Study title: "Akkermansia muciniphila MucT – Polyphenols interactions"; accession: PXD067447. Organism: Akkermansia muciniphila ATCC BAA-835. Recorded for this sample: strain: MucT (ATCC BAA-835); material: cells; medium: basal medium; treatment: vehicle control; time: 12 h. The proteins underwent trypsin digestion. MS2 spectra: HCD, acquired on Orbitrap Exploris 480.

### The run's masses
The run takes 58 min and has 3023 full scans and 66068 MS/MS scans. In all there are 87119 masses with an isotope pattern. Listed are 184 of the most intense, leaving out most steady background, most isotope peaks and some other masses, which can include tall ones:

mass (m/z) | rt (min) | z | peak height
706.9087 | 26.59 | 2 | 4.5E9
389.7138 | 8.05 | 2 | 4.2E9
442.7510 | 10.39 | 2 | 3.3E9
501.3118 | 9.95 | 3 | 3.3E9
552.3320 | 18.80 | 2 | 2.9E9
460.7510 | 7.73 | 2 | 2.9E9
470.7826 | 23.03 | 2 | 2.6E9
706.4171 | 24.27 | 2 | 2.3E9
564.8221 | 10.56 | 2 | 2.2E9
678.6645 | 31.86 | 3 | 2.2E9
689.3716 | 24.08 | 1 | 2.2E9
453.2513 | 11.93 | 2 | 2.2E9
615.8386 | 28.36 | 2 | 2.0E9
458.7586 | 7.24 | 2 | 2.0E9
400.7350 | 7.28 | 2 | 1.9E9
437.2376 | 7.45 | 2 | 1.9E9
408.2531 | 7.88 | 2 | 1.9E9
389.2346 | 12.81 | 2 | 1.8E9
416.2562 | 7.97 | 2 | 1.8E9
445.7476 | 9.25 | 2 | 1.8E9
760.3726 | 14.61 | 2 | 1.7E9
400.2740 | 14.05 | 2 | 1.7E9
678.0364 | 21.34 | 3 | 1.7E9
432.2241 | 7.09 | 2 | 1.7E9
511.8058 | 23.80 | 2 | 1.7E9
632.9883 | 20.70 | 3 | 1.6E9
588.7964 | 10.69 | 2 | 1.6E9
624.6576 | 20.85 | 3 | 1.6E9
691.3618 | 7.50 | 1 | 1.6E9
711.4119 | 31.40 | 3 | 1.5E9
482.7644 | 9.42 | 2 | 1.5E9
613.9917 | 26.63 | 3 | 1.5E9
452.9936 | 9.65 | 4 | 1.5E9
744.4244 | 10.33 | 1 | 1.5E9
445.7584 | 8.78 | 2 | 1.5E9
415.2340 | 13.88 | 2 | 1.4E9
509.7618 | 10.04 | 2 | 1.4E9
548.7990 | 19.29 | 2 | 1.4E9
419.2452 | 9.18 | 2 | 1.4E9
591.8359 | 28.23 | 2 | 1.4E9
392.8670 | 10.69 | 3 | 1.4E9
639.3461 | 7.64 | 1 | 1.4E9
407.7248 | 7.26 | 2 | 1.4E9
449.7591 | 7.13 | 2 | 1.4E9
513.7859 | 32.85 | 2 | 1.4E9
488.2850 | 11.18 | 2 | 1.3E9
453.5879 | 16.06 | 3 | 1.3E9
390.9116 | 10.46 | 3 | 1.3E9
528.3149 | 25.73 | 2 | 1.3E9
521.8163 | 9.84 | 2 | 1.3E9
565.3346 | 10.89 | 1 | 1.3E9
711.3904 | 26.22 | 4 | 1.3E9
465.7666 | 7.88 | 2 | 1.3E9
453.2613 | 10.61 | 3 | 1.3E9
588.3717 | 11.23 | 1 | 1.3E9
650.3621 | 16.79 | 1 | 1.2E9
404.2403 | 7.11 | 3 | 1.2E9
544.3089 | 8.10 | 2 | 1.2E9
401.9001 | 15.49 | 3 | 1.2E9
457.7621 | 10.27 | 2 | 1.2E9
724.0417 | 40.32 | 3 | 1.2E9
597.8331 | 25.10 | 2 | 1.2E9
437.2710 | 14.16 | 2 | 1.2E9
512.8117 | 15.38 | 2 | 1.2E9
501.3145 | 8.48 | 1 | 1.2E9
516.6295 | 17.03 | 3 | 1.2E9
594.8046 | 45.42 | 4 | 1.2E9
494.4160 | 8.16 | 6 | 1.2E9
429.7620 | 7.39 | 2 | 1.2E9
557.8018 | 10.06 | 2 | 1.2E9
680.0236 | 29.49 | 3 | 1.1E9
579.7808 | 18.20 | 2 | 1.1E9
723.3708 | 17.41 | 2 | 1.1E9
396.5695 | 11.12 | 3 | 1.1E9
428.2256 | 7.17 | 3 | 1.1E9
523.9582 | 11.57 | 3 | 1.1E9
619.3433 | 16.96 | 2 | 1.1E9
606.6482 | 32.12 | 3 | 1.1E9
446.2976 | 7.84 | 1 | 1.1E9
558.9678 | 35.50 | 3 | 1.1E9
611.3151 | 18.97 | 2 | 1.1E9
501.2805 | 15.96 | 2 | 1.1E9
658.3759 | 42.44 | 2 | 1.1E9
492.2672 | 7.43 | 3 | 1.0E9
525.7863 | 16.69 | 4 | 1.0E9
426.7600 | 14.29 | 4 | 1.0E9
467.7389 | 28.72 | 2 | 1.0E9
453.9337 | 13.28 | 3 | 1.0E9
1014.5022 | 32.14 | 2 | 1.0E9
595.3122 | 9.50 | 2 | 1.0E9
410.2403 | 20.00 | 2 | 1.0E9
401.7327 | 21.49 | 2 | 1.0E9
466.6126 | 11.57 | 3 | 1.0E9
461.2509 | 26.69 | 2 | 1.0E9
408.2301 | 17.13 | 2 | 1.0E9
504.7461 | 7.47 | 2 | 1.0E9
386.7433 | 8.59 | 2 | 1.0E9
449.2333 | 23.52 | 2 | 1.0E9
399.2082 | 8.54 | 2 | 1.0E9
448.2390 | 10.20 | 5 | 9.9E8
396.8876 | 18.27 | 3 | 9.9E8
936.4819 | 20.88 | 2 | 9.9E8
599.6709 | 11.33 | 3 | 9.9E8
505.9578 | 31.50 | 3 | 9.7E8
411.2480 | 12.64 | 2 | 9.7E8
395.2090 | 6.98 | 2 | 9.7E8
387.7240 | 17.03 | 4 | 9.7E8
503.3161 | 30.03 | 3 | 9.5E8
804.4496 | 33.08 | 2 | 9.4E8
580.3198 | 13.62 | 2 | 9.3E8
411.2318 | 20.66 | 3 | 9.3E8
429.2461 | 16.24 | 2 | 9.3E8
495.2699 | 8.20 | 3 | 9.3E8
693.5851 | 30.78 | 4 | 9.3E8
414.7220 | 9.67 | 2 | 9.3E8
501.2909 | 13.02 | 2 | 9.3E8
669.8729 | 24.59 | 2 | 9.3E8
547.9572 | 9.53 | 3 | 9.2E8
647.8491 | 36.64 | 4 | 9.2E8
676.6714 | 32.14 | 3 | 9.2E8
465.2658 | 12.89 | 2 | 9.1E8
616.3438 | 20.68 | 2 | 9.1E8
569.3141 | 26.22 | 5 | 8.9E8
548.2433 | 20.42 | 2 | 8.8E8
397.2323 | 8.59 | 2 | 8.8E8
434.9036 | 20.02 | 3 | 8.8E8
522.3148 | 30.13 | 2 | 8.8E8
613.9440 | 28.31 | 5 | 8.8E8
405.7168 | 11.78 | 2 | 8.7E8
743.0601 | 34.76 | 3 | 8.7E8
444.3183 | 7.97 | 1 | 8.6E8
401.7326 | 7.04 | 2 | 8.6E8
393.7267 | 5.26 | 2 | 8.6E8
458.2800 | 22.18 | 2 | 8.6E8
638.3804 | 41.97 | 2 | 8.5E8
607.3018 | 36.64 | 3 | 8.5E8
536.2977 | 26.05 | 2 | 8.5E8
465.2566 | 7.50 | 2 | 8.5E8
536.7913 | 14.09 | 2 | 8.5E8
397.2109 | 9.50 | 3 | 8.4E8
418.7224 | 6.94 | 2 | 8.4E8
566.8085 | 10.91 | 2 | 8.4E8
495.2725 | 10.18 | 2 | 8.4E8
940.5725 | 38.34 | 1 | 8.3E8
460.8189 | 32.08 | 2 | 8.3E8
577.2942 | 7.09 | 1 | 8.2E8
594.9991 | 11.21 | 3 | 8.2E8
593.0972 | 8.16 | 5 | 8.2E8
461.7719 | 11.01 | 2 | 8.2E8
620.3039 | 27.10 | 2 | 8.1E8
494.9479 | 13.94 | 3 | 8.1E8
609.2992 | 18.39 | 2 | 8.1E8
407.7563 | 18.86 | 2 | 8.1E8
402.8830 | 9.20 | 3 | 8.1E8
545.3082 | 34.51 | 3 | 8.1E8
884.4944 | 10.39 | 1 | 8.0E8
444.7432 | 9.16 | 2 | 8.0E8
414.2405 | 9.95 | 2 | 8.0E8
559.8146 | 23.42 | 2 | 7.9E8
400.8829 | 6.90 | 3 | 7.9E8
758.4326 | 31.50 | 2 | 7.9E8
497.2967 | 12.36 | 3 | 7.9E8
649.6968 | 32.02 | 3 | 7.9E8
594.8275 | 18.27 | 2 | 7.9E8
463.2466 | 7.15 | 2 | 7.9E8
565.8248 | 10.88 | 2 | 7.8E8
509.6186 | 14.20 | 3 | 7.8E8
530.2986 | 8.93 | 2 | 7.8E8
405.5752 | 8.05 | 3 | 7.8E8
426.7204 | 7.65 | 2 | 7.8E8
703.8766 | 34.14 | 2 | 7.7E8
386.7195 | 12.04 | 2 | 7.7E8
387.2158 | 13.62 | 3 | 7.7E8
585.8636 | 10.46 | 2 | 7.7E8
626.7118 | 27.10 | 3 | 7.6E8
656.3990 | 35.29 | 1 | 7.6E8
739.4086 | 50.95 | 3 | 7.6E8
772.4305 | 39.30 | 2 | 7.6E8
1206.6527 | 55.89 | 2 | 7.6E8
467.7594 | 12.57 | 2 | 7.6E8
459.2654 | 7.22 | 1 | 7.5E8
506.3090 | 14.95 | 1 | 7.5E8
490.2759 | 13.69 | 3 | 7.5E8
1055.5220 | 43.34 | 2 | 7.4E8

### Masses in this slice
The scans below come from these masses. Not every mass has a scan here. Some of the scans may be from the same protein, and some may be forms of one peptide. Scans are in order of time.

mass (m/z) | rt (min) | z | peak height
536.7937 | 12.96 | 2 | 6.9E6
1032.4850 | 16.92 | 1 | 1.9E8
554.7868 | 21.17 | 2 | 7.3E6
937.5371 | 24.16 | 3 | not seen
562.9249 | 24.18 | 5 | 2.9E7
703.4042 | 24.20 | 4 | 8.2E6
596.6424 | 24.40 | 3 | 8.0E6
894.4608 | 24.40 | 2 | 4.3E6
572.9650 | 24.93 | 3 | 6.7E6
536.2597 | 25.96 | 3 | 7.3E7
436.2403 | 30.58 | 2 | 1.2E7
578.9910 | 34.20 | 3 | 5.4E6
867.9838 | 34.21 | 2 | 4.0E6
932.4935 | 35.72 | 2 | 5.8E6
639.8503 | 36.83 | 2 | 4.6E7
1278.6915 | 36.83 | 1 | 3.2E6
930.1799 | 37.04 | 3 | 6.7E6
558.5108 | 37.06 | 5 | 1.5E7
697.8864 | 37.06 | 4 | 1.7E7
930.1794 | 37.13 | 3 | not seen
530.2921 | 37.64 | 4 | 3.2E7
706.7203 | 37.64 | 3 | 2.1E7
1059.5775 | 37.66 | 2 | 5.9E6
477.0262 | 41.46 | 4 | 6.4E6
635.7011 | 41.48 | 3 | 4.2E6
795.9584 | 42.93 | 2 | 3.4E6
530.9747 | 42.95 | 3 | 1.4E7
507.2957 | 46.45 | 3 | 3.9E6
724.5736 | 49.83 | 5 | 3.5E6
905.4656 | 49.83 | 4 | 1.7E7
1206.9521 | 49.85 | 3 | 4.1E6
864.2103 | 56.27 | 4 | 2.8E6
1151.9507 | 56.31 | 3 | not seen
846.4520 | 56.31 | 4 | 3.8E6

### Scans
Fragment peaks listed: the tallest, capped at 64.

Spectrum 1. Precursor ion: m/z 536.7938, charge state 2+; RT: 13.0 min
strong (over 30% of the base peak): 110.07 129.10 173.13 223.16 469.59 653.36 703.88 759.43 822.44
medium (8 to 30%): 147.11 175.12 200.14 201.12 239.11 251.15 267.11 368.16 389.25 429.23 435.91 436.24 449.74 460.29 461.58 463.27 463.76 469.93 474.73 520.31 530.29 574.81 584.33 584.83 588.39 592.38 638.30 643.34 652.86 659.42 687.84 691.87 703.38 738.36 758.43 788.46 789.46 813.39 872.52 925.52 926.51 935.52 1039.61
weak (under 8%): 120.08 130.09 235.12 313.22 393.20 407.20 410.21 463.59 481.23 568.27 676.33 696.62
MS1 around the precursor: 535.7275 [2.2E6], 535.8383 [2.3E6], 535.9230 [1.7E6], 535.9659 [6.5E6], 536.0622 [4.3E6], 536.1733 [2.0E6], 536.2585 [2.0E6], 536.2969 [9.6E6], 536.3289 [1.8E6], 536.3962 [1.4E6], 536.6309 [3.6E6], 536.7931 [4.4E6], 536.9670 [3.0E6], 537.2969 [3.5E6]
First choice: HIDDKGFIK
Probability correct: 99%
Protein: Peptidase M42 family protein (Amuc_0867, B2UQG5)
Matched peaks: 110.07: Imm-H, 120.08: Imm-F, 129.10: y1-18, 130.09: y1-17, 147.11: y1, 223.16: a2, 251.15: b2, 407.20: b7^2, 592.38: y5, 813.39: b7, 822.44: y7, 935.52: y8
Further peaks fit a co-eluting peptide: SITHELHEAKAITR (3+), giving 175.12: y1, 201.12: b2, 389.25: y3, 460.29: y4, 568.27: b5, 588.39: y5, 659.42: y6, 788.46: y7, 925.52: y8

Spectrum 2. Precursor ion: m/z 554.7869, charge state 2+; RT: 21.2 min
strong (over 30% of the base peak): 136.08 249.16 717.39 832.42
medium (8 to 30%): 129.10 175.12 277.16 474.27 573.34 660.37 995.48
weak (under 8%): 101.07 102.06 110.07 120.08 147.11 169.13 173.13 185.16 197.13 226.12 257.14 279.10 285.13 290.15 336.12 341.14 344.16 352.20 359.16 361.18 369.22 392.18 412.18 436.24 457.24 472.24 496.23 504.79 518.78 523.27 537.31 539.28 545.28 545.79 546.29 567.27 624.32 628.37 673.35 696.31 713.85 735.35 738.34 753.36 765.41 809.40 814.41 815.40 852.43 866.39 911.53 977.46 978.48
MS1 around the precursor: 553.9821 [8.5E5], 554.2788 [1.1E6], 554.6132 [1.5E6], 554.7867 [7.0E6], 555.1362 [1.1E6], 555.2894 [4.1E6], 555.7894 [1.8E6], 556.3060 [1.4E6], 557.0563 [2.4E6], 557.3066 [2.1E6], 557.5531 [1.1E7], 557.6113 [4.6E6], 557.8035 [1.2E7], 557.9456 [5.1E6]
First choice: LYDGSVIADR
Probability correct: 99%
Protein: Peptidase M42 family protein (Amuc_0867, B2UQG5)
Matched peaks: 136.08: Imm-Y, 175.12: y1, 249.16: a2, 277.16: b2, 279.10: internal-YD, 290.15: y2, 336.12: internal-YDG, 344.16: y3-17, 359.16: internal-DGSV, 361.18: y3, 392.18: b3, 457.24: y4-17, 474.27: y4, 545.79: parent-18^2, 573.34: y5, 660.37: y6, 717.39: y7, 814.41: y8-18, 815.40: y8-17, 832.42: y8, 977.46: y9-18, 995.48: y9

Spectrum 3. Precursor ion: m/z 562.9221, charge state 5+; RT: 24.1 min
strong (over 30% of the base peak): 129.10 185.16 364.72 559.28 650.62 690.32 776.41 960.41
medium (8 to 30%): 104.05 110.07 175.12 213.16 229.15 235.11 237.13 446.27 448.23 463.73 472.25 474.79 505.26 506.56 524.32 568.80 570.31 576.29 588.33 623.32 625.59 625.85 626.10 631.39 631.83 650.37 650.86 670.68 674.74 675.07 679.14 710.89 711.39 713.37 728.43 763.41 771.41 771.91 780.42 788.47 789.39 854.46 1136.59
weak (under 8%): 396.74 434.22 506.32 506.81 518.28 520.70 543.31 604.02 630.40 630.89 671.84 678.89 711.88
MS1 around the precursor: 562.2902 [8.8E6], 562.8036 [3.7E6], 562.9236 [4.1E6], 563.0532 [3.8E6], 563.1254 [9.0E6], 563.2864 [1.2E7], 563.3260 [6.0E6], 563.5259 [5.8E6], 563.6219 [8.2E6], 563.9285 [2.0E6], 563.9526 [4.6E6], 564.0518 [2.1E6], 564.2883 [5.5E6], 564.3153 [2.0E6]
First choice: VIVHGKKDLIGVMGVKPIHVMSPAER
Probability correct: 90%
Protein: Peptidase M42 family protein (Amuc_0867, B2UQG5)
Matched peaks: 104.05: Imm-M, 110.07: Imm-H, 175.12: y1, 185.16: a2, 213.16: b2, 463.73: y8^2, 472.25: y4, 559.28: y5, 568.80: y10^2, 630.40: b12^2, 674.74: b19^3, 675.07: b19^3 13C, 690.32: y6, 710.89: y13^2, 711.39: y13^2 13C, 776.41: y14^2, 789.39: y7, 854.46: y16^2, 1136.59: y10

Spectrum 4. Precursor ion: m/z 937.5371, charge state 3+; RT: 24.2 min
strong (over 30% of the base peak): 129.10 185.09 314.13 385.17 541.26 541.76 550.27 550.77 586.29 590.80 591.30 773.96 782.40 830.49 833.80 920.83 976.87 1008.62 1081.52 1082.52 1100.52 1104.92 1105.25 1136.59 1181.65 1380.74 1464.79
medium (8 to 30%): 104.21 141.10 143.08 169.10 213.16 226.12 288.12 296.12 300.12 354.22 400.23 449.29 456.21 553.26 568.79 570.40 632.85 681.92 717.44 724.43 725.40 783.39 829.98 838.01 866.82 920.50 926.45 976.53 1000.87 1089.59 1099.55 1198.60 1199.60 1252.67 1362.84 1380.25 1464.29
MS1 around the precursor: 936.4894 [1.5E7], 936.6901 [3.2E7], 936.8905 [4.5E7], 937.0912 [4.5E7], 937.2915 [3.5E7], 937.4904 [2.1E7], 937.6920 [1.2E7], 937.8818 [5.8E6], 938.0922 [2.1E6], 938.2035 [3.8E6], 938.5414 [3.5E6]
The same neutral mass as scan 3, in a different charge state and at about the same time. Recurring here: scan 3's b2, y10 and y10^2.
First choice: VIVHGKKDLIGVMGVKPIHVMSPAER
Probability correct: 60%
Protein: Peptidase M42 family protein (Amuc_0867, B2UQG5), if the peptide is right
Matched peaks: 213.16: b2, 449.29: b4, 568.79: y10^2, 632.85: y11^2, 724.43: b14^2, 773.96: b15^2, 833.80: y23^3, 838.01: b16^2, 866.82: y24^3, 926.45: y8, 1136.59: y10, 1181.65: y22^2

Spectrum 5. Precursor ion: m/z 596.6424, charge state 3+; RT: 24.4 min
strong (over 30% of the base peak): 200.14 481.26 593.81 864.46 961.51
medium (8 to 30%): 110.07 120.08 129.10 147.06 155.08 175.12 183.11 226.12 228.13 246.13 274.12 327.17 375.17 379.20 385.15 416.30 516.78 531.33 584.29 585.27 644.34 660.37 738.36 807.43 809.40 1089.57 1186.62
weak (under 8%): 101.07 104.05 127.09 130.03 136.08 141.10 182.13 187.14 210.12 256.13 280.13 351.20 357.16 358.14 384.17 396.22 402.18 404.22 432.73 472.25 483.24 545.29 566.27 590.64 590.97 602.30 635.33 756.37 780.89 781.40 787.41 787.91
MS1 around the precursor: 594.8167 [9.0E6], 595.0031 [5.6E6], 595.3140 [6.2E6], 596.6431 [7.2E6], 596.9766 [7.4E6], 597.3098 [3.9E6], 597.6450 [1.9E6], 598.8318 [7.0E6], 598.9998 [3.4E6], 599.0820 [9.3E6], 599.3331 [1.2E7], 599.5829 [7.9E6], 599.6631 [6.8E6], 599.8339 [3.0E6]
First choice: QVC(pam)VTPGAPGFEDKIR
Probability correct: 90%
Protein: Peptidase M42 family protein (Amuc_0867, B2UQG5)
Matched peaks: 101.07: a1, 120.08: Imm-F, 127.09: internal-PG-28, 155.08: internal-PG, 175.12: y1, 200.14: a2, 210.12: b2-18, 226.12: internal-PGA, 228.13: b2, 246.13: internal-VC(pam)-28, 256.13: internal-TPG, 274.12: internal-VC(pam), 327.17: internal-TPGA, 357.16: internal-C(pam)VT-18, 375.17: internal-C(pam)VT, 384.17: b3-18, 385.15: b3-17, 402.18: b3, 404.22: y6^2, 416.30: y3, 432.73: y7^2, 472.25: y8-18^2, 481.26: y8^2, 483.24: b4-18, 516.78: y9^2, 531.33: y4, 545.29: y10^2, 584.29: b5-18, 585.27: b5-17, 590.64: parent-18^3, 590.97: parent-17^3, 593.81: y11^2, 602.30: b5, 635.33: y12-18^2, 644.34: y12^2, 660.37: y5, 738.36: b7-18, 756.37: b7, 780.89: y14^2, 781.40: y14^2 13C, 807.43: y6, 809.40: b8-18, 864.46: y7, 961.51: y8, 1089.57: y10, 1186.62: y11

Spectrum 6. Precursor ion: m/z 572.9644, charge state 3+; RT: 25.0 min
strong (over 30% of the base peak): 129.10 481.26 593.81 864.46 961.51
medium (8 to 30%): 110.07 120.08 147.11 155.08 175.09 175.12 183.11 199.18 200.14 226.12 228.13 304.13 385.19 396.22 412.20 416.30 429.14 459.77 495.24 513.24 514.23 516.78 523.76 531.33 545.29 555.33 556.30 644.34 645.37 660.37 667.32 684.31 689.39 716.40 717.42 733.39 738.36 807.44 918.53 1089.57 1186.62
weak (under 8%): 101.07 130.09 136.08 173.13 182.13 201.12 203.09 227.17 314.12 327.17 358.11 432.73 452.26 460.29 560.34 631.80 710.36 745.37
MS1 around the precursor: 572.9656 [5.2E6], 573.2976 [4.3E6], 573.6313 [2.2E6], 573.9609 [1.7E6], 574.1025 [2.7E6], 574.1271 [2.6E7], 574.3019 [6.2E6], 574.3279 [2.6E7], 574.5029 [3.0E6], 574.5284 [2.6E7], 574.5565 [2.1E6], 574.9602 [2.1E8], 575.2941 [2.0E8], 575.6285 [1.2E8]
Against scan 5, this peptide measures about 71.03 Da lighter. Shared peaks include scan 5's y8, y8^2, y9^2, y10, y10^2, y11, y11^2 and y12^2. Moved by the same mass, divided by the ion's charge: scan 5's y14^2 to 745.37.
First choice: QVCVTPGAPGFEDKIR
Probability correct: 99%
Protein: Peptidase M42 family protein (Amuc_0867, B2UQG5)
Matched peaks: 101.07: a1, 120.08: Imm-F, 155.08: internal-PG, 173.13: internal-VT-28, 175.09: internal-VC-28, 175.12: y1, 183.11: internal-VT-18, 200.14: a2, 201.12: internal-VT, 203.09: internal-VC, 226.12: internal-PGA, 228.13: b2, 304.13: internal-CVT, 314.12: b3-17, 327.17: internal-TPGA, 412.20: b4-18, 416.30: y3, 432.73: y7^2, 481.26: y8^2, 514.23: b5-17, 516.78: y9^2, 545.29: y10^2, 593.81: y11^2, 644.34: y12^2, 660.37: y5, 667.32: b7-18, 738.36: b8-18, 745.37: y14^2, 807.44: y6, 864.46: y7, 961.51: y8, 1089.57: y10, 1186.62: y11

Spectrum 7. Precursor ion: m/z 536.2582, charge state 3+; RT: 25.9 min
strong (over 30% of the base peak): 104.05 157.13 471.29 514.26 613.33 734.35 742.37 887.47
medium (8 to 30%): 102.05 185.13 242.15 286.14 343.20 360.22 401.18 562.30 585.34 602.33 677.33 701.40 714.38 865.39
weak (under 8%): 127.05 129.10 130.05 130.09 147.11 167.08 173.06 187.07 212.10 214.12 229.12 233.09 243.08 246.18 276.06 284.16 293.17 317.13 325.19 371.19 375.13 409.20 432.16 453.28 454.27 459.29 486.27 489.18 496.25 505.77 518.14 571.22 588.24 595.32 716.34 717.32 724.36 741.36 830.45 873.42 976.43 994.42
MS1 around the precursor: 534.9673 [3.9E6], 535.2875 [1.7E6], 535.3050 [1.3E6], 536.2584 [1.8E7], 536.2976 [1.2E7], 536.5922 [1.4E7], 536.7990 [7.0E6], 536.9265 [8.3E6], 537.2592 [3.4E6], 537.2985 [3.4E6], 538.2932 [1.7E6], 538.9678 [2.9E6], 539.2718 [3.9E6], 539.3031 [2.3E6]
First choice: ERDLVEMGDCVNVK
Probability correct: 99%
Protein: Peptidase M42 family protein (Amuc_0867, B2UQG5)
Matched peaks: 102.05: a1, 104.05: Imm-M, 129.10: y1-18, 130.09: y1-17, 147.11: y1, 173.06: internal-GD, 214.12: internal-VN, 229.12: internal-DL, 246.18: y2, 276.06: internal-GDC, 317.13: internal-CVN, 343.20: y3-17, 360.22: y3, 375.13: internal-GDCV, 401.18: b3, 432.16: internal-DCVN, 459.29: y4, 486.27: a4, 496.25: b4-18, 514.26: b4, 562.30: y5, 585.34: a5, 595.32: b5-18, 613.33: b5, 677.33: y6, 714.38: a6, 716.34: y7-18, 717.32: y7-17, 724.36: b6-18, 734.35: y7, 742.37: b6, 865.39: y8, 873.42: b7, 976.43: y9-18, 994.42: y9
Further peaks fit a co-eluting peptide: AIGEVMPNLK (2+), giving 185.13: b2, 242.15: b3, 471.29: y4, 602.33: y5, 701.40: y6, 887.47: y8

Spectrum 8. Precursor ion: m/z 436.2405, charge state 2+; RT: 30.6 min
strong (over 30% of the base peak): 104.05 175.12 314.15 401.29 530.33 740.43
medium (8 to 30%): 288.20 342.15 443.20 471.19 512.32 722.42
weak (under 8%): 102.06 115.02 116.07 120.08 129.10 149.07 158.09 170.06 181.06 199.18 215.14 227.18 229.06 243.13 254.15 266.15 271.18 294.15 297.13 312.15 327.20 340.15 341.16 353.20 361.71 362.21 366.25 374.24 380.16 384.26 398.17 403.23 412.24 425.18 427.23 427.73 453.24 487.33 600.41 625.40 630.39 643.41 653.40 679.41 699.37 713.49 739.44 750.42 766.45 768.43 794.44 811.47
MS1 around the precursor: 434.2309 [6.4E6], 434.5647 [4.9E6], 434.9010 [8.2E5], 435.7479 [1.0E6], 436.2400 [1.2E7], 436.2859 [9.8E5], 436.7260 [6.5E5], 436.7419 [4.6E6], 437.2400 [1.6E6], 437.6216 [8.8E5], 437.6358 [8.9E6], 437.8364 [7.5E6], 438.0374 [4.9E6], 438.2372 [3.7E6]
First choice: MN(-nh3)LELLR
Probability correct: 75%
Protein: Peptidase M42 family protein (Amuc_0867, B2UQG5), if the peptide is right
Matched peaks: 102.06: Imm-E, 104.05: Imm-M, 158.09: y1-17, 175.12: y1, 199.18: internal-LL-28, 215.14: internal-LE-28, 227.18: internal-LL, 229.06: b2, 243.13: internal-LE, 271.18: y2-17, 288.20: y2, 314.15: a3, 340.15: internal-N(-nh3)LE, 342.15: b3, 361.71: y6-18^2, 362.21: y6-17^2, 384.26: y3-17, 401.29: y3, 427.23: parent-18^2, 427.73: parent-17^2, 443.20: a4, 471.19: b4, 512.32: y4-18, 530.33: y4, 625.40: y5-18, 643.41: y5, 722.42: y6-18, 740.43: y6

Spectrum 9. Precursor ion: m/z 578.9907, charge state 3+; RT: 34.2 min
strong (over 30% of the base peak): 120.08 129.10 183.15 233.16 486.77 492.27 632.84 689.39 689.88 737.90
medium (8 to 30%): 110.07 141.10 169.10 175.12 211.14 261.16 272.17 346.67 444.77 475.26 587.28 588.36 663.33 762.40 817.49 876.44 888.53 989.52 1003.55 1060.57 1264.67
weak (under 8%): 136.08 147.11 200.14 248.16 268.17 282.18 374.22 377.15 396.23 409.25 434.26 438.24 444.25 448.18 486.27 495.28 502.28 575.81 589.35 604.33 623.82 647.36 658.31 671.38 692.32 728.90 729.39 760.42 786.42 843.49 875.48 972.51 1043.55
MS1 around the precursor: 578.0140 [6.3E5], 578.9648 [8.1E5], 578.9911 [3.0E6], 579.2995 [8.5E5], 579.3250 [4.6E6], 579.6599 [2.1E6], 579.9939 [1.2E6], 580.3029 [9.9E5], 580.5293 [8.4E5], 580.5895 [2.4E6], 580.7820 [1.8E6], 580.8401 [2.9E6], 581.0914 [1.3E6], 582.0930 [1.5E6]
First choice: FLPLGGFDAKTLTAQR
Probability correct: 99%
Protein: Peptidase M42 family protein (Amuc_0867, B2UQG5)
Matched peaks: 120.08: Imm-F, 175.12: y1, 183.15: internal-LP-28, 200.14: internal-AK, 211.14: internal-LP, 233.16: a2, 261.16: b2, 268.17: internal-PLG, 374.22: y3, 377.15: internal-GGFD, 409.25: y7^2, 444.77: y8^2, 475.26: y4, 492.27: y14^3, 502.28: y9^2, 575.81: y10^2, 587.28: internal-PLGGFD, 604.33: y11^2, 623.82: y12-18^2, 632.84: y12^2, 671.38: y6-18, 728.90: y14-18^2, 729.39: y14-17^2, 737.90: y14^2, 817.49: y7, 888.53: y8, 1003.55: y9, 1264.67: y12

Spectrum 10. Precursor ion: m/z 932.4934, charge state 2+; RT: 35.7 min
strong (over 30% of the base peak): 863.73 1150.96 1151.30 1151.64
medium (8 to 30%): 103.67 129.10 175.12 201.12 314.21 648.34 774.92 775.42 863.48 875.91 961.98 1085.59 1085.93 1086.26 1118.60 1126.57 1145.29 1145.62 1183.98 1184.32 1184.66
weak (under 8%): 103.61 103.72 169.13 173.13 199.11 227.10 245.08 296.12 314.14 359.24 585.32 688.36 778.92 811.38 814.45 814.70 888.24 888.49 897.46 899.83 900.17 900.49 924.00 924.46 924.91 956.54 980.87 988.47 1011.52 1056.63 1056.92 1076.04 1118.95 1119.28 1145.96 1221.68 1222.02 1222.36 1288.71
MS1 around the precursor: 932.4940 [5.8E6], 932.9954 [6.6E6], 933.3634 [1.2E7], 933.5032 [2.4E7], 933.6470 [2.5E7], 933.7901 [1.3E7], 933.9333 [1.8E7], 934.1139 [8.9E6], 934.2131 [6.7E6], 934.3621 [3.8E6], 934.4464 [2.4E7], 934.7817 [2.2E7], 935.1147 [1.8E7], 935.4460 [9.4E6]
First choice: unknown

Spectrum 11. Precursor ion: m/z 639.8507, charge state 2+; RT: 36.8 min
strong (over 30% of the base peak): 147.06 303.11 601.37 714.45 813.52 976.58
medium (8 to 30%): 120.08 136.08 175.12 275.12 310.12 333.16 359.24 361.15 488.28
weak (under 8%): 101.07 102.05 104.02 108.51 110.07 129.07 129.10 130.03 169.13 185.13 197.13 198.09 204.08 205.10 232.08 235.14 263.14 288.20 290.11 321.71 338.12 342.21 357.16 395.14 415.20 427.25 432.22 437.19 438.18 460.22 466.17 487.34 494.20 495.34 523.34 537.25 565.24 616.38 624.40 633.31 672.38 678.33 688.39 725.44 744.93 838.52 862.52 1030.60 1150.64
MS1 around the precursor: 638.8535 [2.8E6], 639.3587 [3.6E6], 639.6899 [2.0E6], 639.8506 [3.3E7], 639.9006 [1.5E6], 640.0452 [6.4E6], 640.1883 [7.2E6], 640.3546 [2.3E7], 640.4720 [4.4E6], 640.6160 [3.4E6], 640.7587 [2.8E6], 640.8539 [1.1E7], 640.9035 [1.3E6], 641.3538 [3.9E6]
First choice: AGC(pam)YVLIEALR
Probability correct: 90%
Protein: Peptidase M42 family protein (Amuc_0867, B2UQG5)
Matched peaks: 101.07: a2, 102.05: Imm-E, 129.07: b2, 136.08: Imm-Y, 175.12: y1, 185.13: internal-AL, 204.08: internal-GC(pam)-28, 232.08: internal-GC(pam), 235.14: internal-YV-28, 263.14: internal-YV, 275.12: a3, 288.20: y2, 303.11: b3, 310.12: internal-C(pam)Y-28, 338.12: internal-C(pam)Y, 342.21: y3-17, 359.24: y3, 395.14: internal-GC(pam)Y, 427.25: internal-LIEA, 437.19: internal-C(pam)YV, 488.28: y4, 494.20: internal-GC(pam)YV, 537.25: a5, 565.24: b5, 601.37: y5, 678.33: b6, 714.45: y6, 813.52: y7, 976.58: y8, 1150.64: y9

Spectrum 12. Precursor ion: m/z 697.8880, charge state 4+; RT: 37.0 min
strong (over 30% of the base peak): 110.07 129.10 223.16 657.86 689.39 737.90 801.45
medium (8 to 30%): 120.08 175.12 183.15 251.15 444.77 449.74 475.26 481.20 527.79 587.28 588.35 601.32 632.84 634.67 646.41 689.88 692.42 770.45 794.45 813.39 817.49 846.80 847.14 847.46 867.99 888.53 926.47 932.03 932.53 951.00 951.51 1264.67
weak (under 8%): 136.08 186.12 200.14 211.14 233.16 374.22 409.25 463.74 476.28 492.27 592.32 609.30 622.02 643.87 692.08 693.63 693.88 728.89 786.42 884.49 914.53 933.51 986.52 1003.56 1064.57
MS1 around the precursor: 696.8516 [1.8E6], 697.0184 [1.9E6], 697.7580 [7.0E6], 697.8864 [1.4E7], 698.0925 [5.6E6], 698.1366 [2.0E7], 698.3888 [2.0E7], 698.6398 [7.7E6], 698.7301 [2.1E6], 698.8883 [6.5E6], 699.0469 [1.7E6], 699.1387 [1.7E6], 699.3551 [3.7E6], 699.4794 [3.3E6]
Relative to scan 9, the neutral mass is about 1053.57 Da heavier. Recurring here: scan 9's y7^2, y8, y8^2, y9, y12, y12^2, y14^2 and y14^3.
First choice: HIDDKGFIKFLPLGGFDAKTLTAQR
Probability correct: 99%
Protein: Peptidase M42 family protein (Amuc_0867, B2UQG5)
Matched peaks: 110.07: Imm-H, 120.08: Imm-F, 175.12: y1, 183.15: internal-LP-28, 186.12: internal-KG, 200.14: internal-AK, 211.14: internal-LP, 223.16: a2, 251.15: b2, 374.22: y3, 409.25: y7^2, 444.77: y8^2, 463.74: b8^2, 475.26: y4, 481.20: b4, 492.27: y14^3, 527.79: b9^2, 587.28: internal-PLGGFD, 588.35: y5, 592.32: b10-18^2, 601.32: b10^2, 609.30: b5, 632.84: y12^2, 657.86: b11^2, 689.39: y6, 693.63: parent-17^4, 693.88: parent-17^4 13C, 737.90: y14^2, 794.45: y15^2, 813.39: b7, 817.49: y7, 846.80: y23^3, 867.99: y16^2, 884.49: y24^3, 888.53: y8, 926.47: b8, 932.03: y17^2, 932.53: y17^2 13C, 951.00: b17^2, 951.51: b17^2 13C, 986.52: b18^2, 1003.56: y9, 1264.67: y12

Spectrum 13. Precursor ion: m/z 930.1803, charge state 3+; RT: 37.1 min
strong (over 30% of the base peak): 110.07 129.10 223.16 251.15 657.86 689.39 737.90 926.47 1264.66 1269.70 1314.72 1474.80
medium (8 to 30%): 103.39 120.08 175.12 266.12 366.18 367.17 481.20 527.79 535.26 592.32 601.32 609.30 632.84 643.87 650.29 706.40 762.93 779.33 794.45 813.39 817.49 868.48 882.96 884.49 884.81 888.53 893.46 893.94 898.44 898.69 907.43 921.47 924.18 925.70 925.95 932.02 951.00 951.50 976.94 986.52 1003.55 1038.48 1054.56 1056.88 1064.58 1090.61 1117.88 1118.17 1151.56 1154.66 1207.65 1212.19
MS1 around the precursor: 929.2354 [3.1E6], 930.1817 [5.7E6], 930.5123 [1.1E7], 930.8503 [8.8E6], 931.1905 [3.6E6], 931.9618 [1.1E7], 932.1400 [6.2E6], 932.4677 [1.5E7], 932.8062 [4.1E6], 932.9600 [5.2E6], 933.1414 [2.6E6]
The same neutral mass as scan 12, at another charge and at about the same time. Shared peaks include scan 12's y7, y8, y9, y12, y12^2, y14^2, y15^2 and y24^3.
First choice: HIDDKGFIKFLPLGGFDAKTLTAQR
Probability correct: 99%
Protein: Peptidase M42 family protein (Amuc_0867, B2UQG5)
Matched peaks: 110.07: Imm-H, 120.08: Imm-F, 175.12: y1, 223.16: a2, 251.15: b2, 366.18: b3, 481.20: b4, 527.79: b9^2, 592.32: b10-18^2, 601.32: b10^2, 609.30: b5, 632.84: y12^2, 657.86: b11^2, 689.39: y6, 737.90: y14^2, 762.93: b13^2, 794.45: y15^2, 813.39: b7, 817.49: y7, 884.49: y24^3, 888.53: y8, 924.18: parent-18^3, 926.47: b8, 951.00: b17^2, 951.50: b17^2 13C, 986.52: b18^2, 1003.55: y9, 1054.56: b9, 1090.61: y20^2, 1154.66: y21^2, 1207.65: y11, 1212.19: y22^2, 1264.66: y12, 1269.70: y23^2, 1314.72: b11, 1474.80: y14

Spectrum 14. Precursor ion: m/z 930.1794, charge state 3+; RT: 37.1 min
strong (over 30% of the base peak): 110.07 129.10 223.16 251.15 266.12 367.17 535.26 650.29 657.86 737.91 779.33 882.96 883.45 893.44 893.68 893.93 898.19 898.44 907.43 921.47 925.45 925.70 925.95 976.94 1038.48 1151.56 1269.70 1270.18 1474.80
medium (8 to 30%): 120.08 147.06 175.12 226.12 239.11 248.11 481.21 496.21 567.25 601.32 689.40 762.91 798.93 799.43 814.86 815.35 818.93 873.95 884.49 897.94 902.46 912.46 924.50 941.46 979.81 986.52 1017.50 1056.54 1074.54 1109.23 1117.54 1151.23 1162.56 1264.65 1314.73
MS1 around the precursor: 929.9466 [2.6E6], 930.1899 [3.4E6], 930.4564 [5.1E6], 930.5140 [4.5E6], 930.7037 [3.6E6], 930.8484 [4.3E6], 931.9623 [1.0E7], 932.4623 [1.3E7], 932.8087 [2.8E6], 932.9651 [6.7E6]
Same precursor as scan 13 and at about the same time. Shared peaks include scan 13's b11^2, b18^2, y1, y6, y12, y14, y14^2 and y23^2.
First choice: HIDDKGFIKFLPLGGFDAKTLTAQR
Probability correct: 90%
Protein: Peptidase M42 family protein (Amuc_0867, B2UQG5)
Matched peaks: 110.07: Imm-H, 120.08: Imm-F, 175.12: y1, 223.16: a2, 251.15: b2, 481.21: b4, 601.32: b10^2, 657.86: b11^2, 689.40: y6, 737.91: y14^2, 884.49: b16-18^2, 924.50: parent-17^3, 986.52: b18^2, 1264.65: y12, 1269.70: y23^2, 1314.73: b11, 1474.80: y14

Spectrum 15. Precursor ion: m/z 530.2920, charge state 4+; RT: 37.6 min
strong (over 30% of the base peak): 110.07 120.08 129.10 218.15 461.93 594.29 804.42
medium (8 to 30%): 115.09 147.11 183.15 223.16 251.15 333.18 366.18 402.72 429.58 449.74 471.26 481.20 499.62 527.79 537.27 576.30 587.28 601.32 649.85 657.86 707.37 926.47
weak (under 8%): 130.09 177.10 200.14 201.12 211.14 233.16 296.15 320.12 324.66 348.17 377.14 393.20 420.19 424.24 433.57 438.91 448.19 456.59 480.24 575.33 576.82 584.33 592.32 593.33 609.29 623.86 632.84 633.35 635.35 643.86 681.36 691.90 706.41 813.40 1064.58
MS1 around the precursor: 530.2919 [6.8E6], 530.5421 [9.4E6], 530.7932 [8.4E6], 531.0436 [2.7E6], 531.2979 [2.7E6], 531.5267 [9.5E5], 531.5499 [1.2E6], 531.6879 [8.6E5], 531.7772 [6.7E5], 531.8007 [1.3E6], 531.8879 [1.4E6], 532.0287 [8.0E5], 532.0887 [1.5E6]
Relative to scan 14, the neutral mass is about 670.38 Da lighter. Shared peaks include that scan's b2, b4, b10^2 and b11^2. Moved by the same mass, divided by the ion's charge: that scan's y12 to 594.29 (y6 here), y14 to 804.42 (y8 here), y14^2 to 402.72 (y8^2 here).
First choice: HIDDKGFIKFLPLGGFDAK
Probability correct: 99%
Protein: Peptidase M42 family protein (Amuc_0867, B2UQG5)
Matched peaks: 110.07: Imm-H, 120.08: Imm-F, 129.10: y1-18, 130.09: y1-17, 147.11: y1, 183.15: internal-LP-28, 200.14: y2-18, 201.12: y2-17, 211.14: internal-LP, 218.15: y2, 223.16: a2, 251.15: b2, 296.15: b5-18^2, 320.12: internal-GFD, 324.66: b6-18^2, 333.18: y3, 348.17: b3-18, 366.18: b3, 377.14: internal-GGFD, 402.72: y8^2, 438.91: b11^3, 471.26: b12^3, 480.24: y4, 481.20: b4, 527.79: b9^2, 537.27: y5, 587.28: internal-PLGGFD, 592.32: b10-18^2, 594.29: y6, 601.32: b10^2, 609.29: b5, 657.86: b11^2, 707.37: y7, 804.42: y8, 813.40: b7, 926.47: b8, 1064.58: y10

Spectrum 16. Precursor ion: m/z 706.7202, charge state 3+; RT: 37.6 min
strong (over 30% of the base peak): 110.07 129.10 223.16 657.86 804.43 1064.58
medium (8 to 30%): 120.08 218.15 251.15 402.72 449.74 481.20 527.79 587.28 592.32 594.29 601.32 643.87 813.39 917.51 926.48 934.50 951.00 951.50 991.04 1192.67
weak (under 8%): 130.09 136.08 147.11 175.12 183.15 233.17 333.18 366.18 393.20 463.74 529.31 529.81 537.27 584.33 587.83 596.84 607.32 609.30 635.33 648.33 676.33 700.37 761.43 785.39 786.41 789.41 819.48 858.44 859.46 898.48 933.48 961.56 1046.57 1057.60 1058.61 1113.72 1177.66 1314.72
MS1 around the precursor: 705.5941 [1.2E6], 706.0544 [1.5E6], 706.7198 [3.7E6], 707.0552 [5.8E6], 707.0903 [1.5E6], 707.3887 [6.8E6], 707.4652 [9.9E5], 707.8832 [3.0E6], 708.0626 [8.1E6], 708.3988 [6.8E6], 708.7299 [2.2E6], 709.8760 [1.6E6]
Same neutral mass as scan 15, at another charge and at about the same time. Recurring here: scan 15's y1, y2, y3, y5, y6, y8, y8^2 and y10.
First choice: HIDDKGFIKFLPLGGFDAK
Probability correct: 99%
Protein: Peptidase M42 family protein (Amuc_0867, B2UQG5)
Matched peaks: 110.07: Imm-H, 120.08: Imm-F, 129.10: y1-18, 130.09: y1-17, 147.11: y1, 218.15: y2, 223.16: a2, 251.15: b2, 333.18: y3, 366.18: b3, 402.72: y8^2, 463.74: b8^2, 481.20: b4, 527.79: b9^2, 537.27: y5, 587.28: internal-PLGGFD, 592.32: b10-18^2, 594.29: y6, 596.84: y11^2, 601.32: b10^2, 609.30: b5, 657.86: b11^2, 785.39: a7, 786.41: y8-18, 804.43: y8, 813.39: b7, 819.48: y15^2, 898.48: a8, 917.51: y9, 926.48: b8, 934.50: y17^2, 951.00: b17^2, 951.50: b17^2 13C, 991.04: y18^2, 1046.57: y10-18, 1064.58: y10, 1192.67: y11, 1314.72: b11

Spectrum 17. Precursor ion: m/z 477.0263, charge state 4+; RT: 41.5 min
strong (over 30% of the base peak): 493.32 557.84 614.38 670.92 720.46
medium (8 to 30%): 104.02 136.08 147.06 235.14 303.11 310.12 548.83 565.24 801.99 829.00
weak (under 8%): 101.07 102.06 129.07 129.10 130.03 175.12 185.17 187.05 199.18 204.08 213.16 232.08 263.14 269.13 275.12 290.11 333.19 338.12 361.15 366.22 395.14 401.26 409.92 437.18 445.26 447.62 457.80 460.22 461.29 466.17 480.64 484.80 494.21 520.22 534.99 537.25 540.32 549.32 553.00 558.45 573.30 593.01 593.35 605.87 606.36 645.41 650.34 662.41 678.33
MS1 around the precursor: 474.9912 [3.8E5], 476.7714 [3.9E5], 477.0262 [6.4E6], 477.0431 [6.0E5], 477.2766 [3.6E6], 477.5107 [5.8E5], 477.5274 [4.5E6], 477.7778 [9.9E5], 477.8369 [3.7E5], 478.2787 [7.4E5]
Against scan 11, the neutral mass is about 626.39 Da heavier. Recurring here: that scan's b2, b3, b5, b6 and y1.
First choice: AGC(pam)YVLIEALRAIKASR
Probability correct: 90%
Protein: Peptidase M42 family protein (Amuc_0867, B2UQG5)
Matched peaks: 101.07: a2, 102.06: Imm-E, 129.07: b2, 136.08: Imm-Y, 175.12: y1, 185.17: internal-VL-28, 204.08: internal-GC(pam)-28, 213.16: internal-VL, 232.08: internal-GC(pam), 235.14: internal-YV-28, 263.14: internal-YV, 275.12: a3, 303.11: b3, 310.12: internal-C(pam)Y-28, 333.19: y3, 338.12: internal-C(pam)Y, 395.14: internal-GC(pam)Y, 401.26: y7^2, 409.92: y11^3, 437.18: internal-C(pam)YV, 447.62: y12^3, 457.80: y8^2, 461.29: y4, 480.64: y13^3, 484.80: y9-17^2, 493.32: y9^2, 494.21: internal-GC(pam)YV, 534.99: y14^3, 537.25: a5, 548.83: y10-18^2, 549.32: y10-17^2, 557.84: y10^2, 565.24: b5, 593.01: y15^3, 605.87: y11-17^2, 614.38: y11^2, 645.41: y6, 650.34: a6, 662.41: y12-17^2, 670.92: y12^2, 678.33: b6, 720.46: y13^2, 801.99: y14^2

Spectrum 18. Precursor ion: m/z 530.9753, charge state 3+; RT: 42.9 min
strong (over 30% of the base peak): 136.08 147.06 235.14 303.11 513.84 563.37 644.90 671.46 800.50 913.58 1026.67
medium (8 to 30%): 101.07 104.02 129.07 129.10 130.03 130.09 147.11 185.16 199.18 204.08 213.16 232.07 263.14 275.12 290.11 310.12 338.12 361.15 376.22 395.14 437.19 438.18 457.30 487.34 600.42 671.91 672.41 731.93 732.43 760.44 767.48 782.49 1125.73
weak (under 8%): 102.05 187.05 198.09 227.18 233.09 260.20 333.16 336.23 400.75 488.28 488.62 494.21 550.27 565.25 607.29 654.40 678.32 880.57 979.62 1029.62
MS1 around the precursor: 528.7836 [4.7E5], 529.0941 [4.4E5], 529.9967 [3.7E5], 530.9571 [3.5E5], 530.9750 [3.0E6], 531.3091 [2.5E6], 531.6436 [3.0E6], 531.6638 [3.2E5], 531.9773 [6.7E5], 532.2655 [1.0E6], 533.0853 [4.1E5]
Against scan 11, this peptide measures about 312.22 Da heavier. The peaks in common include that scan's b2, b3, b5 and b6. Shifted by that mass: scan 11's y1 to 487.34 (y4 here), y2 to 600.42 (y5 here), y3 to 671.46 (y6 here), y4 to 800.50 (y7 here), y5 to 913.58 (y8 here).
First choice: AGC(pam)YVLIEALRAIK
Probability correct: 90%
Protein: Peptidase M42 family protein (Amuc_0867, B2UQG5)
Matched peaks: 101.07: a2, 102.05: Imm-E, 129.07: b2, 129.10: y1-18, 130.09: y1-17, 136.08: Imm-Y, 147.11: y1, 185.16: internal-VL-28, 199.18: internal-LI-28, 204.08: internal-GC(pam)-28, 213.16: internal-VL, 227.18: internal-LI, 232.07: internal-GC(pam), 235.14: internal-YV-28, 260.20: y2, 263.14: internal-YV, 275.12: a3, 303.11: b3, 310.12: internal-C(pam)Y-28, 336.23: y6^2, 338.12: internal-C(pam)Y, 376.22: internal-YVL, 395.14: internal-GC(pam)Y, 400.75: y7^2, 437.19: internal-C(pam)YV, 457.30: y8^2, 487.34: y4, 494.21: internal-GC(pam)YV, 513.84: y9^2, 550.27: internal-C(pam)YVL, 563.37: y10^2, 565.25: b5, 600.42: y5, 644.90: y11^2, 671.46: y6, 678.32: b6, 731.93: y12^2, 732.43: y12^2 13C, 760.44: y13^2, 782.49: y7-18, 800.50: y7, 913.58: y8, 1026.67: y9, 1125.73: y10

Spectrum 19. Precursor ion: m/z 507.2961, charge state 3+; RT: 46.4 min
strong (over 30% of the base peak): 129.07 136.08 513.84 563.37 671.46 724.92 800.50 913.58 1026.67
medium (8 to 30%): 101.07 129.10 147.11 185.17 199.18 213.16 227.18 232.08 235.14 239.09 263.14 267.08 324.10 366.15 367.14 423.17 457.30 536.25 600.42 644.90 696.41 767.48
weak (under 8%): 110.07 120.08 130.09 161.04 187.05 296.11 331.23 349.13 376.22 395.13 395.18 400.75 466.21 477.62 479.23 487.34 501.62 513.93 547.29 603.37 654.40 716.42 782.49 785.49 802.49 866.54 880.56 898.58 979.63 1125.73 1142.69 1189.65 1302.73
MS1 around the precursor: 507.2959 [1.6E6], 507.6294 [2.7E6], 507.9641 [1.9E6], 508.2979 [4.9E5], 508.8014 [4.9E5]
Against scan 18, the neutral mass is about 71.04 Da lighter. Shared peaks include scan 18's y7^2, y8, y8^2, y9, y9^2, y10, y10^2 and y11^2. Moved by the same mass, divided by the ion's charge: scan 18's b3 to 232.08, y12^2 to 696.41, y13^2 to 724.92.
First choice: AGCYVLIEALRAIK
Probability correct: 99%
Protein: Peptidase M42 family protein (Amuc_0867, B2UQG5)
Matched peaks: 101.07: a2, 129.07: b2, 129.10: y1-18, 130.09: y1-17, 136.08: Imm-Y, 147.11: y1, 161.04: internal-GC, 185.17: internal-VL-28, 199.18: internal-LI-28, 213.16: internal-VL, 227.18: internal-LI, 232.08: b3, 235.14: internal-YV-28, 239.09: internal-CY-28, 263.14: internal-YV, 267.08: internal-CY, 324.10: internal-GCY, 331.23: y3, 366.15: internal-CYV, 376.22: internal-YVL, 400.75: y7^2, 423.17: internal-GCYV, 457.30: y8^2, 479.23: internal-CYVL, 487.34: y4, 501.62: parent-17^3, 513.84: y9^2, 563.37: y10^2, 600.42: y5, 644.90: y11^2, 671.46: y6, 696.41: y12^2, 724.92: y13^2, 782.49: y7-18, 800.50: y7, 913.58: y8, 1026.67: y9, 1125.73: y10, 1189.65: b11

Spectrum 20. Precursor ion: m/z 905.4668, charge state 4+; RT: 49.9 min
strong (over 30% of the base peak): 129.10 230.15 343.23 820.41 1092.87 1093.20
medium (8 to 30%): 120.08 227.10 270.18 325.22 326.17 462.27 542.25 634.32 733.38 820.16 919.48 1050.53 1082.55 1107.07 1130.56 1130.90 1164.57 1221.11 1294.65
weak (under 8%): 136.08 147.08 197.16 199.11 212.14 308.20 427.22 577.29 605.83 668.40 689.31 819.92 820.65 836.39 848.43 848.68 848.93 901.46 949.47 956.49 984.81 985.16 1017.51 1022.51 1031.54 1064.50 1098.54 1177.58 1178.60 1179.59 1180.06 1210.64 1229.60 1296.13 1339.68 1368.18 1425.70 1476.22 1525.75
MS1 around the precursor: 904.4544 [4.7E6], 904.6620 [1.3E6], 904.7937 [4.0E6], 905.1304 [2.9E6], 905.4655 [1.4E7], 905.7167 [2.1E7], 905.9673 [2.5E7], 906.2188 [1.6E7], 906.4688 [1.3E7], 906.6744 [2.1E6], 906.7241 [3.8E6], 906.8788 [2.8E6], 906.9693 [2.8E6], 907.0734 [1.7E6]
First choice: TKLPEVTDFFIDLGMSKEEVEKYVSVGDSVTR
Probability correct: 99%
Protein: Peptidase M42 family protein (Amuc_0867, B2UQG5)
Matched peaks: 120.08: Imm-F, 136.08: Imm-Y, 199.11: internal-PE-28, 212.14: b2-18, 227.10: internal-PE, 230.15: b2, 325.22: b3-18, 326.17: internal-PEV, 343.23: b3, 427.22: internal-PEVT, 462.27: y4, 542.25: internal-PEVTD, 577.29: y5, 605.83: y11^2, 634.32: y6, 668.40: b6, 689.31: internal-PEVTDF, 733.38: y7, 820.41: y8, 848.93: y15^2, 919.48: y9, 956.49: y17^2, 1017.51: y27^3, 1031.54: b9, 1050.53: y19^2, 1082.55: y10, 1092.87: y29^3, 1093.20: y29^3 13C, 1098.54: y20-17^2, 1107.07: y20^2, 1130.56: y30^3, 1130.90: y30^3 13C, 1164.57: y21^2, 1178.60: b10, 1210.64: y11, 1221.11: y22^2, 1294.65: y23^2, 1339.68: y12, 1368.18: y24^2, 1425.70: y25^2, 1476.22: y26^2, 1525.75: y27^2

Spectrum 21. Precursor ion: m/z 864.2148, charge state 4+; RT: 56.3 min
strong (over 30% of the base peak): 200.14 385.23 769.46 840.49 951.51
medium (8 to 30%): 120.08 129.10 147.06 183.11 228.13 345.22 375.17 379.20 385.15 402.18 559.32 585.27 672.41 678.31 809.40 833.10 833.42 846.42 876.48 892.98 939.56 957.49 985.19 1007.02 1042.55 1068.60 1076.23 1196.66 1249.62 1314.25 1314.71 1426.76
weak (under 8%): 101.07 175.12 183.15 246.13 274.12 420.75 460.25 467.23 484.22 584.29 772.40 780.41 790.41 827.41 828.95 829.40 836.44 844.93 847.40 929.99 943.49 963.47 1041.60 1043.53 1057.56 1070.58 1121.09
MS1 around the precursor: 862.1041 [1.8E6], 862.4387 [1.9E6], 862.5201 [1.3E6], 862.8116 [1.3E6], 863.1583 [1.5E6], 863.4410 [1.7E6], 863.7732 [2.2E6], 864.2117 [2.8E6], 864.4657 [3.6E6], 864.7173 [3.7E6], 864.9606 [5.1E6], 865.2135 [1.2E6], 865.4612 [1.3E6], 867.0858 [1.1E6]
Against scan 5, the neutral mass is about 1665.92 Da heavier. Recurring here: that scan's b2, b3 and y1. Moved by the same mass, divided by the ion's charge: that scan's y11^2 to 1426.76 (y26^2 here).
First choice: QVC(pam)VTPGAPGFEDKIRDFIIQEVAPLVDAVR
Probability correct: 90%
Protein: Peptidase M42 family protein (Amuc_0867, B2UQG5)
Matched peaks: 101.07: a1, 120.08: Imm-F, 175.12: y1, 200.14: a2, 228.13: b2, 246.13: internal-VC(pam)-28, 274.12: internal-VC(pam), 345.22: y3, 375.17: internal-C(pam)VT, 385.15: b3-17, 385.23: y7^2, 402.18: b3, 420.75: y8^2, 460.25: y4, 484.22: b4-17, 559.32: y5, 584.29: b5-18, 585.27: b5-17, 672.41: y6, 769.46: y7, 809.40: b8-18, 827.41: b8, 840.49: y8, 876.48: y23^3, 939.56: y9, 951.51: y26^3, 963.47: b10-18, 985.19: y27^3, 1041.60: y18^2, 1068.60: y10, 1076.23: y29^3, 1196.66: y11, 1249.62: b22-17^2, 1426.76: y26^2

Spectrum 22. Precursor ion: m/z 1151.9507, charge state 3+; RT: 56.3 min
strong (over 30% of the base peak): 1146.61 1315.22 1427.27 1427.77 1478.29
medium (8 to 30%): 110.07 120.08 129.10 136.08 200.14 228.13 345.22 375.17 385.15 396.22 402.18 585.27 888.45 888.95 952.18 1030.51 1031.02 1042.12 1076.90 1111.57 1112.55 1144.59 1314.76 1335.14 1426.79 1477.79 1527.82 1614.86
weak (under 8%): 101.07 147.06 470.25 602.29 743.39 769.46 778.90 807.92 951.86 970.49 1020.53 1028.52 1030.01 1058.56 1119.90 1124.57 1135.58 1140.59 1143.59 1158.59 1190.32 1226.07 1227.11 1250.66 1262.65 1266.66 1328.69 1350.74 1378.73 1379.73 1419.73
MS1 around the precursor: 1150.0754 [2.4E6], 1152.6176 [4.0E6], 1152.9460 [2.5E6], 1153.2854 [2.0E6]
First choice: QVC(pam)VTPGAPGFEDKIRDFIIQEVAPLVDAVR
Probability correct: 40%
Protein: Peptidase M42 family protein (Amuc_0867, B2UQG5), if the peptide is right
Matched peaks: 101.07: a1, 120.08: Imm-F, 200.14: a2, 228.13: b2, 345.22: y3, 385.15: b3-17, 402.18: b3, 585.27: b5-17, 602.29: b5, 769.46: y7

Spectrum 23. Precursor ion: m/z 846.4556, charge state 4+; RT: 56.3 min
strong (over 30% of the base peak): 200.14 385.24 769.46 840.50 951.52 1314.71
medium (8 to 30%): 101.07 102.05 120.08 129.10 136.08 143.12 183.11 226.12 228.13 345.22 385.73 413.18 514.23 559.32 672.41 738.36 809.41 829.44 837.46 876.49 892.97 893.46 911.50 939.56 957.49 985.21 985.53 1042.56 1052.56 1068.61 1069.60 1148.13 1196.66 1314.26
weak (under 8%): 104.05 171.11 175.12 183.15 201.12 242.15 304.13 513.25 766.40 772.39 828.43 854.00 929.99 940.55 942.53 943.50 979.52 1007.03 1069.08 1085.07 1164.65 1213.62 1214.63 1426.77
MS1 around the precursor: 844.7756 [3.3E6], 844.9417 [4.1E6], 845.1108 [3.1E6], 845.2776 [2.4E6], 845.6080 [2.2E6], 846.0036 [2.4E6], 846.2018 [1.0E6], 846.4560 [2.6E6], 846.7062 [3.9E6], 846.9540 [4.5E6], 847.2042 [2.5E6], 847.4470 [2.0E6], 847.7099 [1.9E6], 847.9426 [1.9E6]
Compared with scan 21, this peptide measures about 71.04 Da lighter. The peaks in common include that scan's y8, y9, y10, y11, y23^3, y26^2, y26^3 and y27^3. Moved by the same mass, divided by the ion's charge: that scan's y29^3 to 1052.56.
First choice: QVCVTPGAPGFEDKIRDFIIQEVAPLVDAVR
Probability correct: 90%
Protein: Peptidase M42 family protein (Amuc_0867, B2UQG5)
Matched peaks: 101.07: a1, 102.05: Imm-E, 120.08: Imm-F, 143.12: internal-VA-28, 171.11: internal-VA, 175.12: y1, 183.11: internal-VT-18, 200.14: a2, 201.12: internal-VT, 226.12: internal-PGA, 228.13: b2, 242.15: internal-IQ, 304.13: internal-CVT, 345.22: y3, 385.24: y7^2, 413.18: b4-17, 513.25: b5-18, 514.23: b5-17, 559.32: y5, 672.41: y6, 738.36: b8-18, 769.46: y7, 772.39: b21^3, 840.50: y8, 876.49: y23^3, 939.56: y9, 951.52: y26^3, 985.21: y27^3, 985.53: y27^3 13C, 1052.56: y29^3, 1068.61: y10, 1085.07: b20-18^2, 1196.66: y11, 1213.62: b22-18^2, 1426.77: y26^2

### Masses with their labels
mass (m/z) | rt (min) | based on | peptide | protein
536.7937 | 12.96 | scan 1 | HIDDKGFIK | Peptidase M42 family protein (B2UQG5)
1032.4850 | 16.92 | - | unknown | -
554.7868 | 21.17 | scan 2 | LYDGSVIADR | Peptidase M42 family protein (B2UQG5)
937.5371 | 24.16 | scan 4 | VIVHGKKDLIGVMGVKPIHVMSPAER (uncertain) | Peptidase M42 family protein (B2UQG5), if the peptide is right
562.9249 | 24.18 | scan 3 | VIVHGKKDLIGVMGVKPIHVMSPAER | Peptidase M42 family protein (B2UQG5)
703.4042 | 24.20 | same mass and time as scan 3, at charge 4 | VIVHGKKDLIGVMGVKPIHVMSPAER | Peptidase M42 family protein (B2UQG5)
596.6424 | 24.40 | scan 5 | QVC(pam)VTPGAPGFEDKIR | Peptidase M42 family protein (B2UQG5)
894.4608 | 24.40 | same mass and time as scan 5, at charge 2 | QVC(pam)VTPGAPGFEDKIR | Peptidase M42 family protein (B2UQG5)
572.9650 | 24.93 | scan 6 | QVCVTPGAPGFEDKIR | Peptidase M42 family protein (B2UQG5)
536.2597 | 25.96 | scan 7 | ERDLVEMGDCVNVK | Peptidase M42 family protein (B2UQG5)
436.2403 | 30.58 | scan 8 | MN(-nh3)LELLR (uncertain) | Peptidase M42 family protein (B2UQG5), if the peptide is right
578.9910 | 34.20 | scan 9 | FLPLGGFDAKTLTAQR | Peptidase M42 family protein (B2UQG5)
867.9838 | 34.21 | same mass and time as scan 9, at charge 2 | FLPLGGFDAKTLTAQR | Peptidase M42 family protein (B2UQG5)
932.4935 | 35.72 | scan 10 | unknown | -
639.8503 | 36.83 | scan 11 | AGC(pam)YVLIEALR | Peptidase M42 family protein (B2UQG5)
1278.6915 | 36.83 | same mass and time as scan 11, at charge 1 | AGC(pam)YVLIEALR | Peptidase M42 family protein (B2UQG5)
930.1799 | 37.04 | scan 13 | HIDDKGFIKFLPLGGFDAKTLTAQR | Peptidase M42 family protein (B2UQG5)
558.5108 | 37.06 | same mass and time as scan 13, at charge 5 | HIDDKGFIKFLPLGGFDAKTLTAQR | Peptidase M42 family protein (B2UQG5)
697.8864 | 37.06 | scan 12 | HIDDKGFIKFLPLGGFDAKTLTAQR | Peptidase M42 family protein (B2UQG5)
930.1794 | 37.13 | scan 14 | HIDDKGFIKFLPLGGFDAKTLTAQR | Peptidase M42 family protein (B2UQG5)
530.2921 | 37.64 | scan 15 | HIDDKGFIKFLPLGGFDAK | Peptidase M42 family protein (B2UQG5)
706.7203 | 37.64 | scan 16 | HIDDKGFIKFLPLGGFDAK | Peptidase M42 family protein (B2UQG5)
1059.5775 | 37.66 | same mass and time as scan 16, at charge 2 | HIDDKGFIKFLPLGGFDAK | Peptidase M42 family protein (B2UQG5)
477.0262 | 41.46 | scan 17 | AGC(pam)YVLIEALRAIKASR | Peptidase M42 family protein (B2UQG5)
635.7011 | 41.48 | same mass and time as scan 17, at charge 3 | AGC(pam)YVLIEALRAIKASR | Peptidase M42 family protein (B2UQG5)
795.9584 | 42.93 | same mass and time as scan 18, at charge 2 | AGC(pam)YVLIEALRAIK | Peptidase M42 family protein (B2UQG5)
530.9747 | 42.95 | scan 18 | AGC(pam)YVLIEALRAIK | Peptidase M42 family protein (B2UQG5)
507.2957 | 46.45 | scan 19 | AGCYVLIEALRAIK | Peptidase M42 family protein (B2UQG5)
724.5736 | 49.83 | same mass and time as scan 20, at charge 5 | TKLPEVTDFFIDLGMSKEEVEKYVSVGDSVTR | Peptidase M42 family protein (B2UQG5)
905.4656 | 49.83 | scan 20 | TKLPEVTDFFIDLGMSKEEVEKYVSVGDSVTR | Peptidase M42 family protein (B2UQG5)
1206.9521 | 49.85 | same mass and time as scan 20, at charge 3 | TKLPEVTDFFIDLGMSKEEVEKYVSVGDSVTR | Peptidase M42 family protein (B2UQG5)
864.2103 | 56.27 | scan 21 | QVC(pam)VTPGAPGFEDKIRDFIIQEVAPLVDAVR | Peptidase M42 family protein (B2UQG5)
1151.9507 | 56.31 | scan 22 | QVC(pam)VTPGAPGFEDKIRDFIIQEVAPLVDAVR (only a guess) | Peptidase M42 family protein (B2UQG5), if the peptide is right
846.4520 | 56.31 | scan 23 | QVCVTPGAPGFEDKIRDFIIQEVAPLVDAVR | Peptidase M42 family protein (B2UQG5)

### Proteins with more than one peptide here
- Scans 1, 2, 3, 5, 6, 7, 9, 11, 12, 13, 14, 15, 16, 17, 18, 19, 20, 21 and 23: 13 peptides of Peptidase M42 family protein (Amuc_0867, B2UQG5). These scans cover residues 8-38, 73-169, 175-191 and 256-265 of its 382 residues. Scans 4, 8 and 22 may belong here too.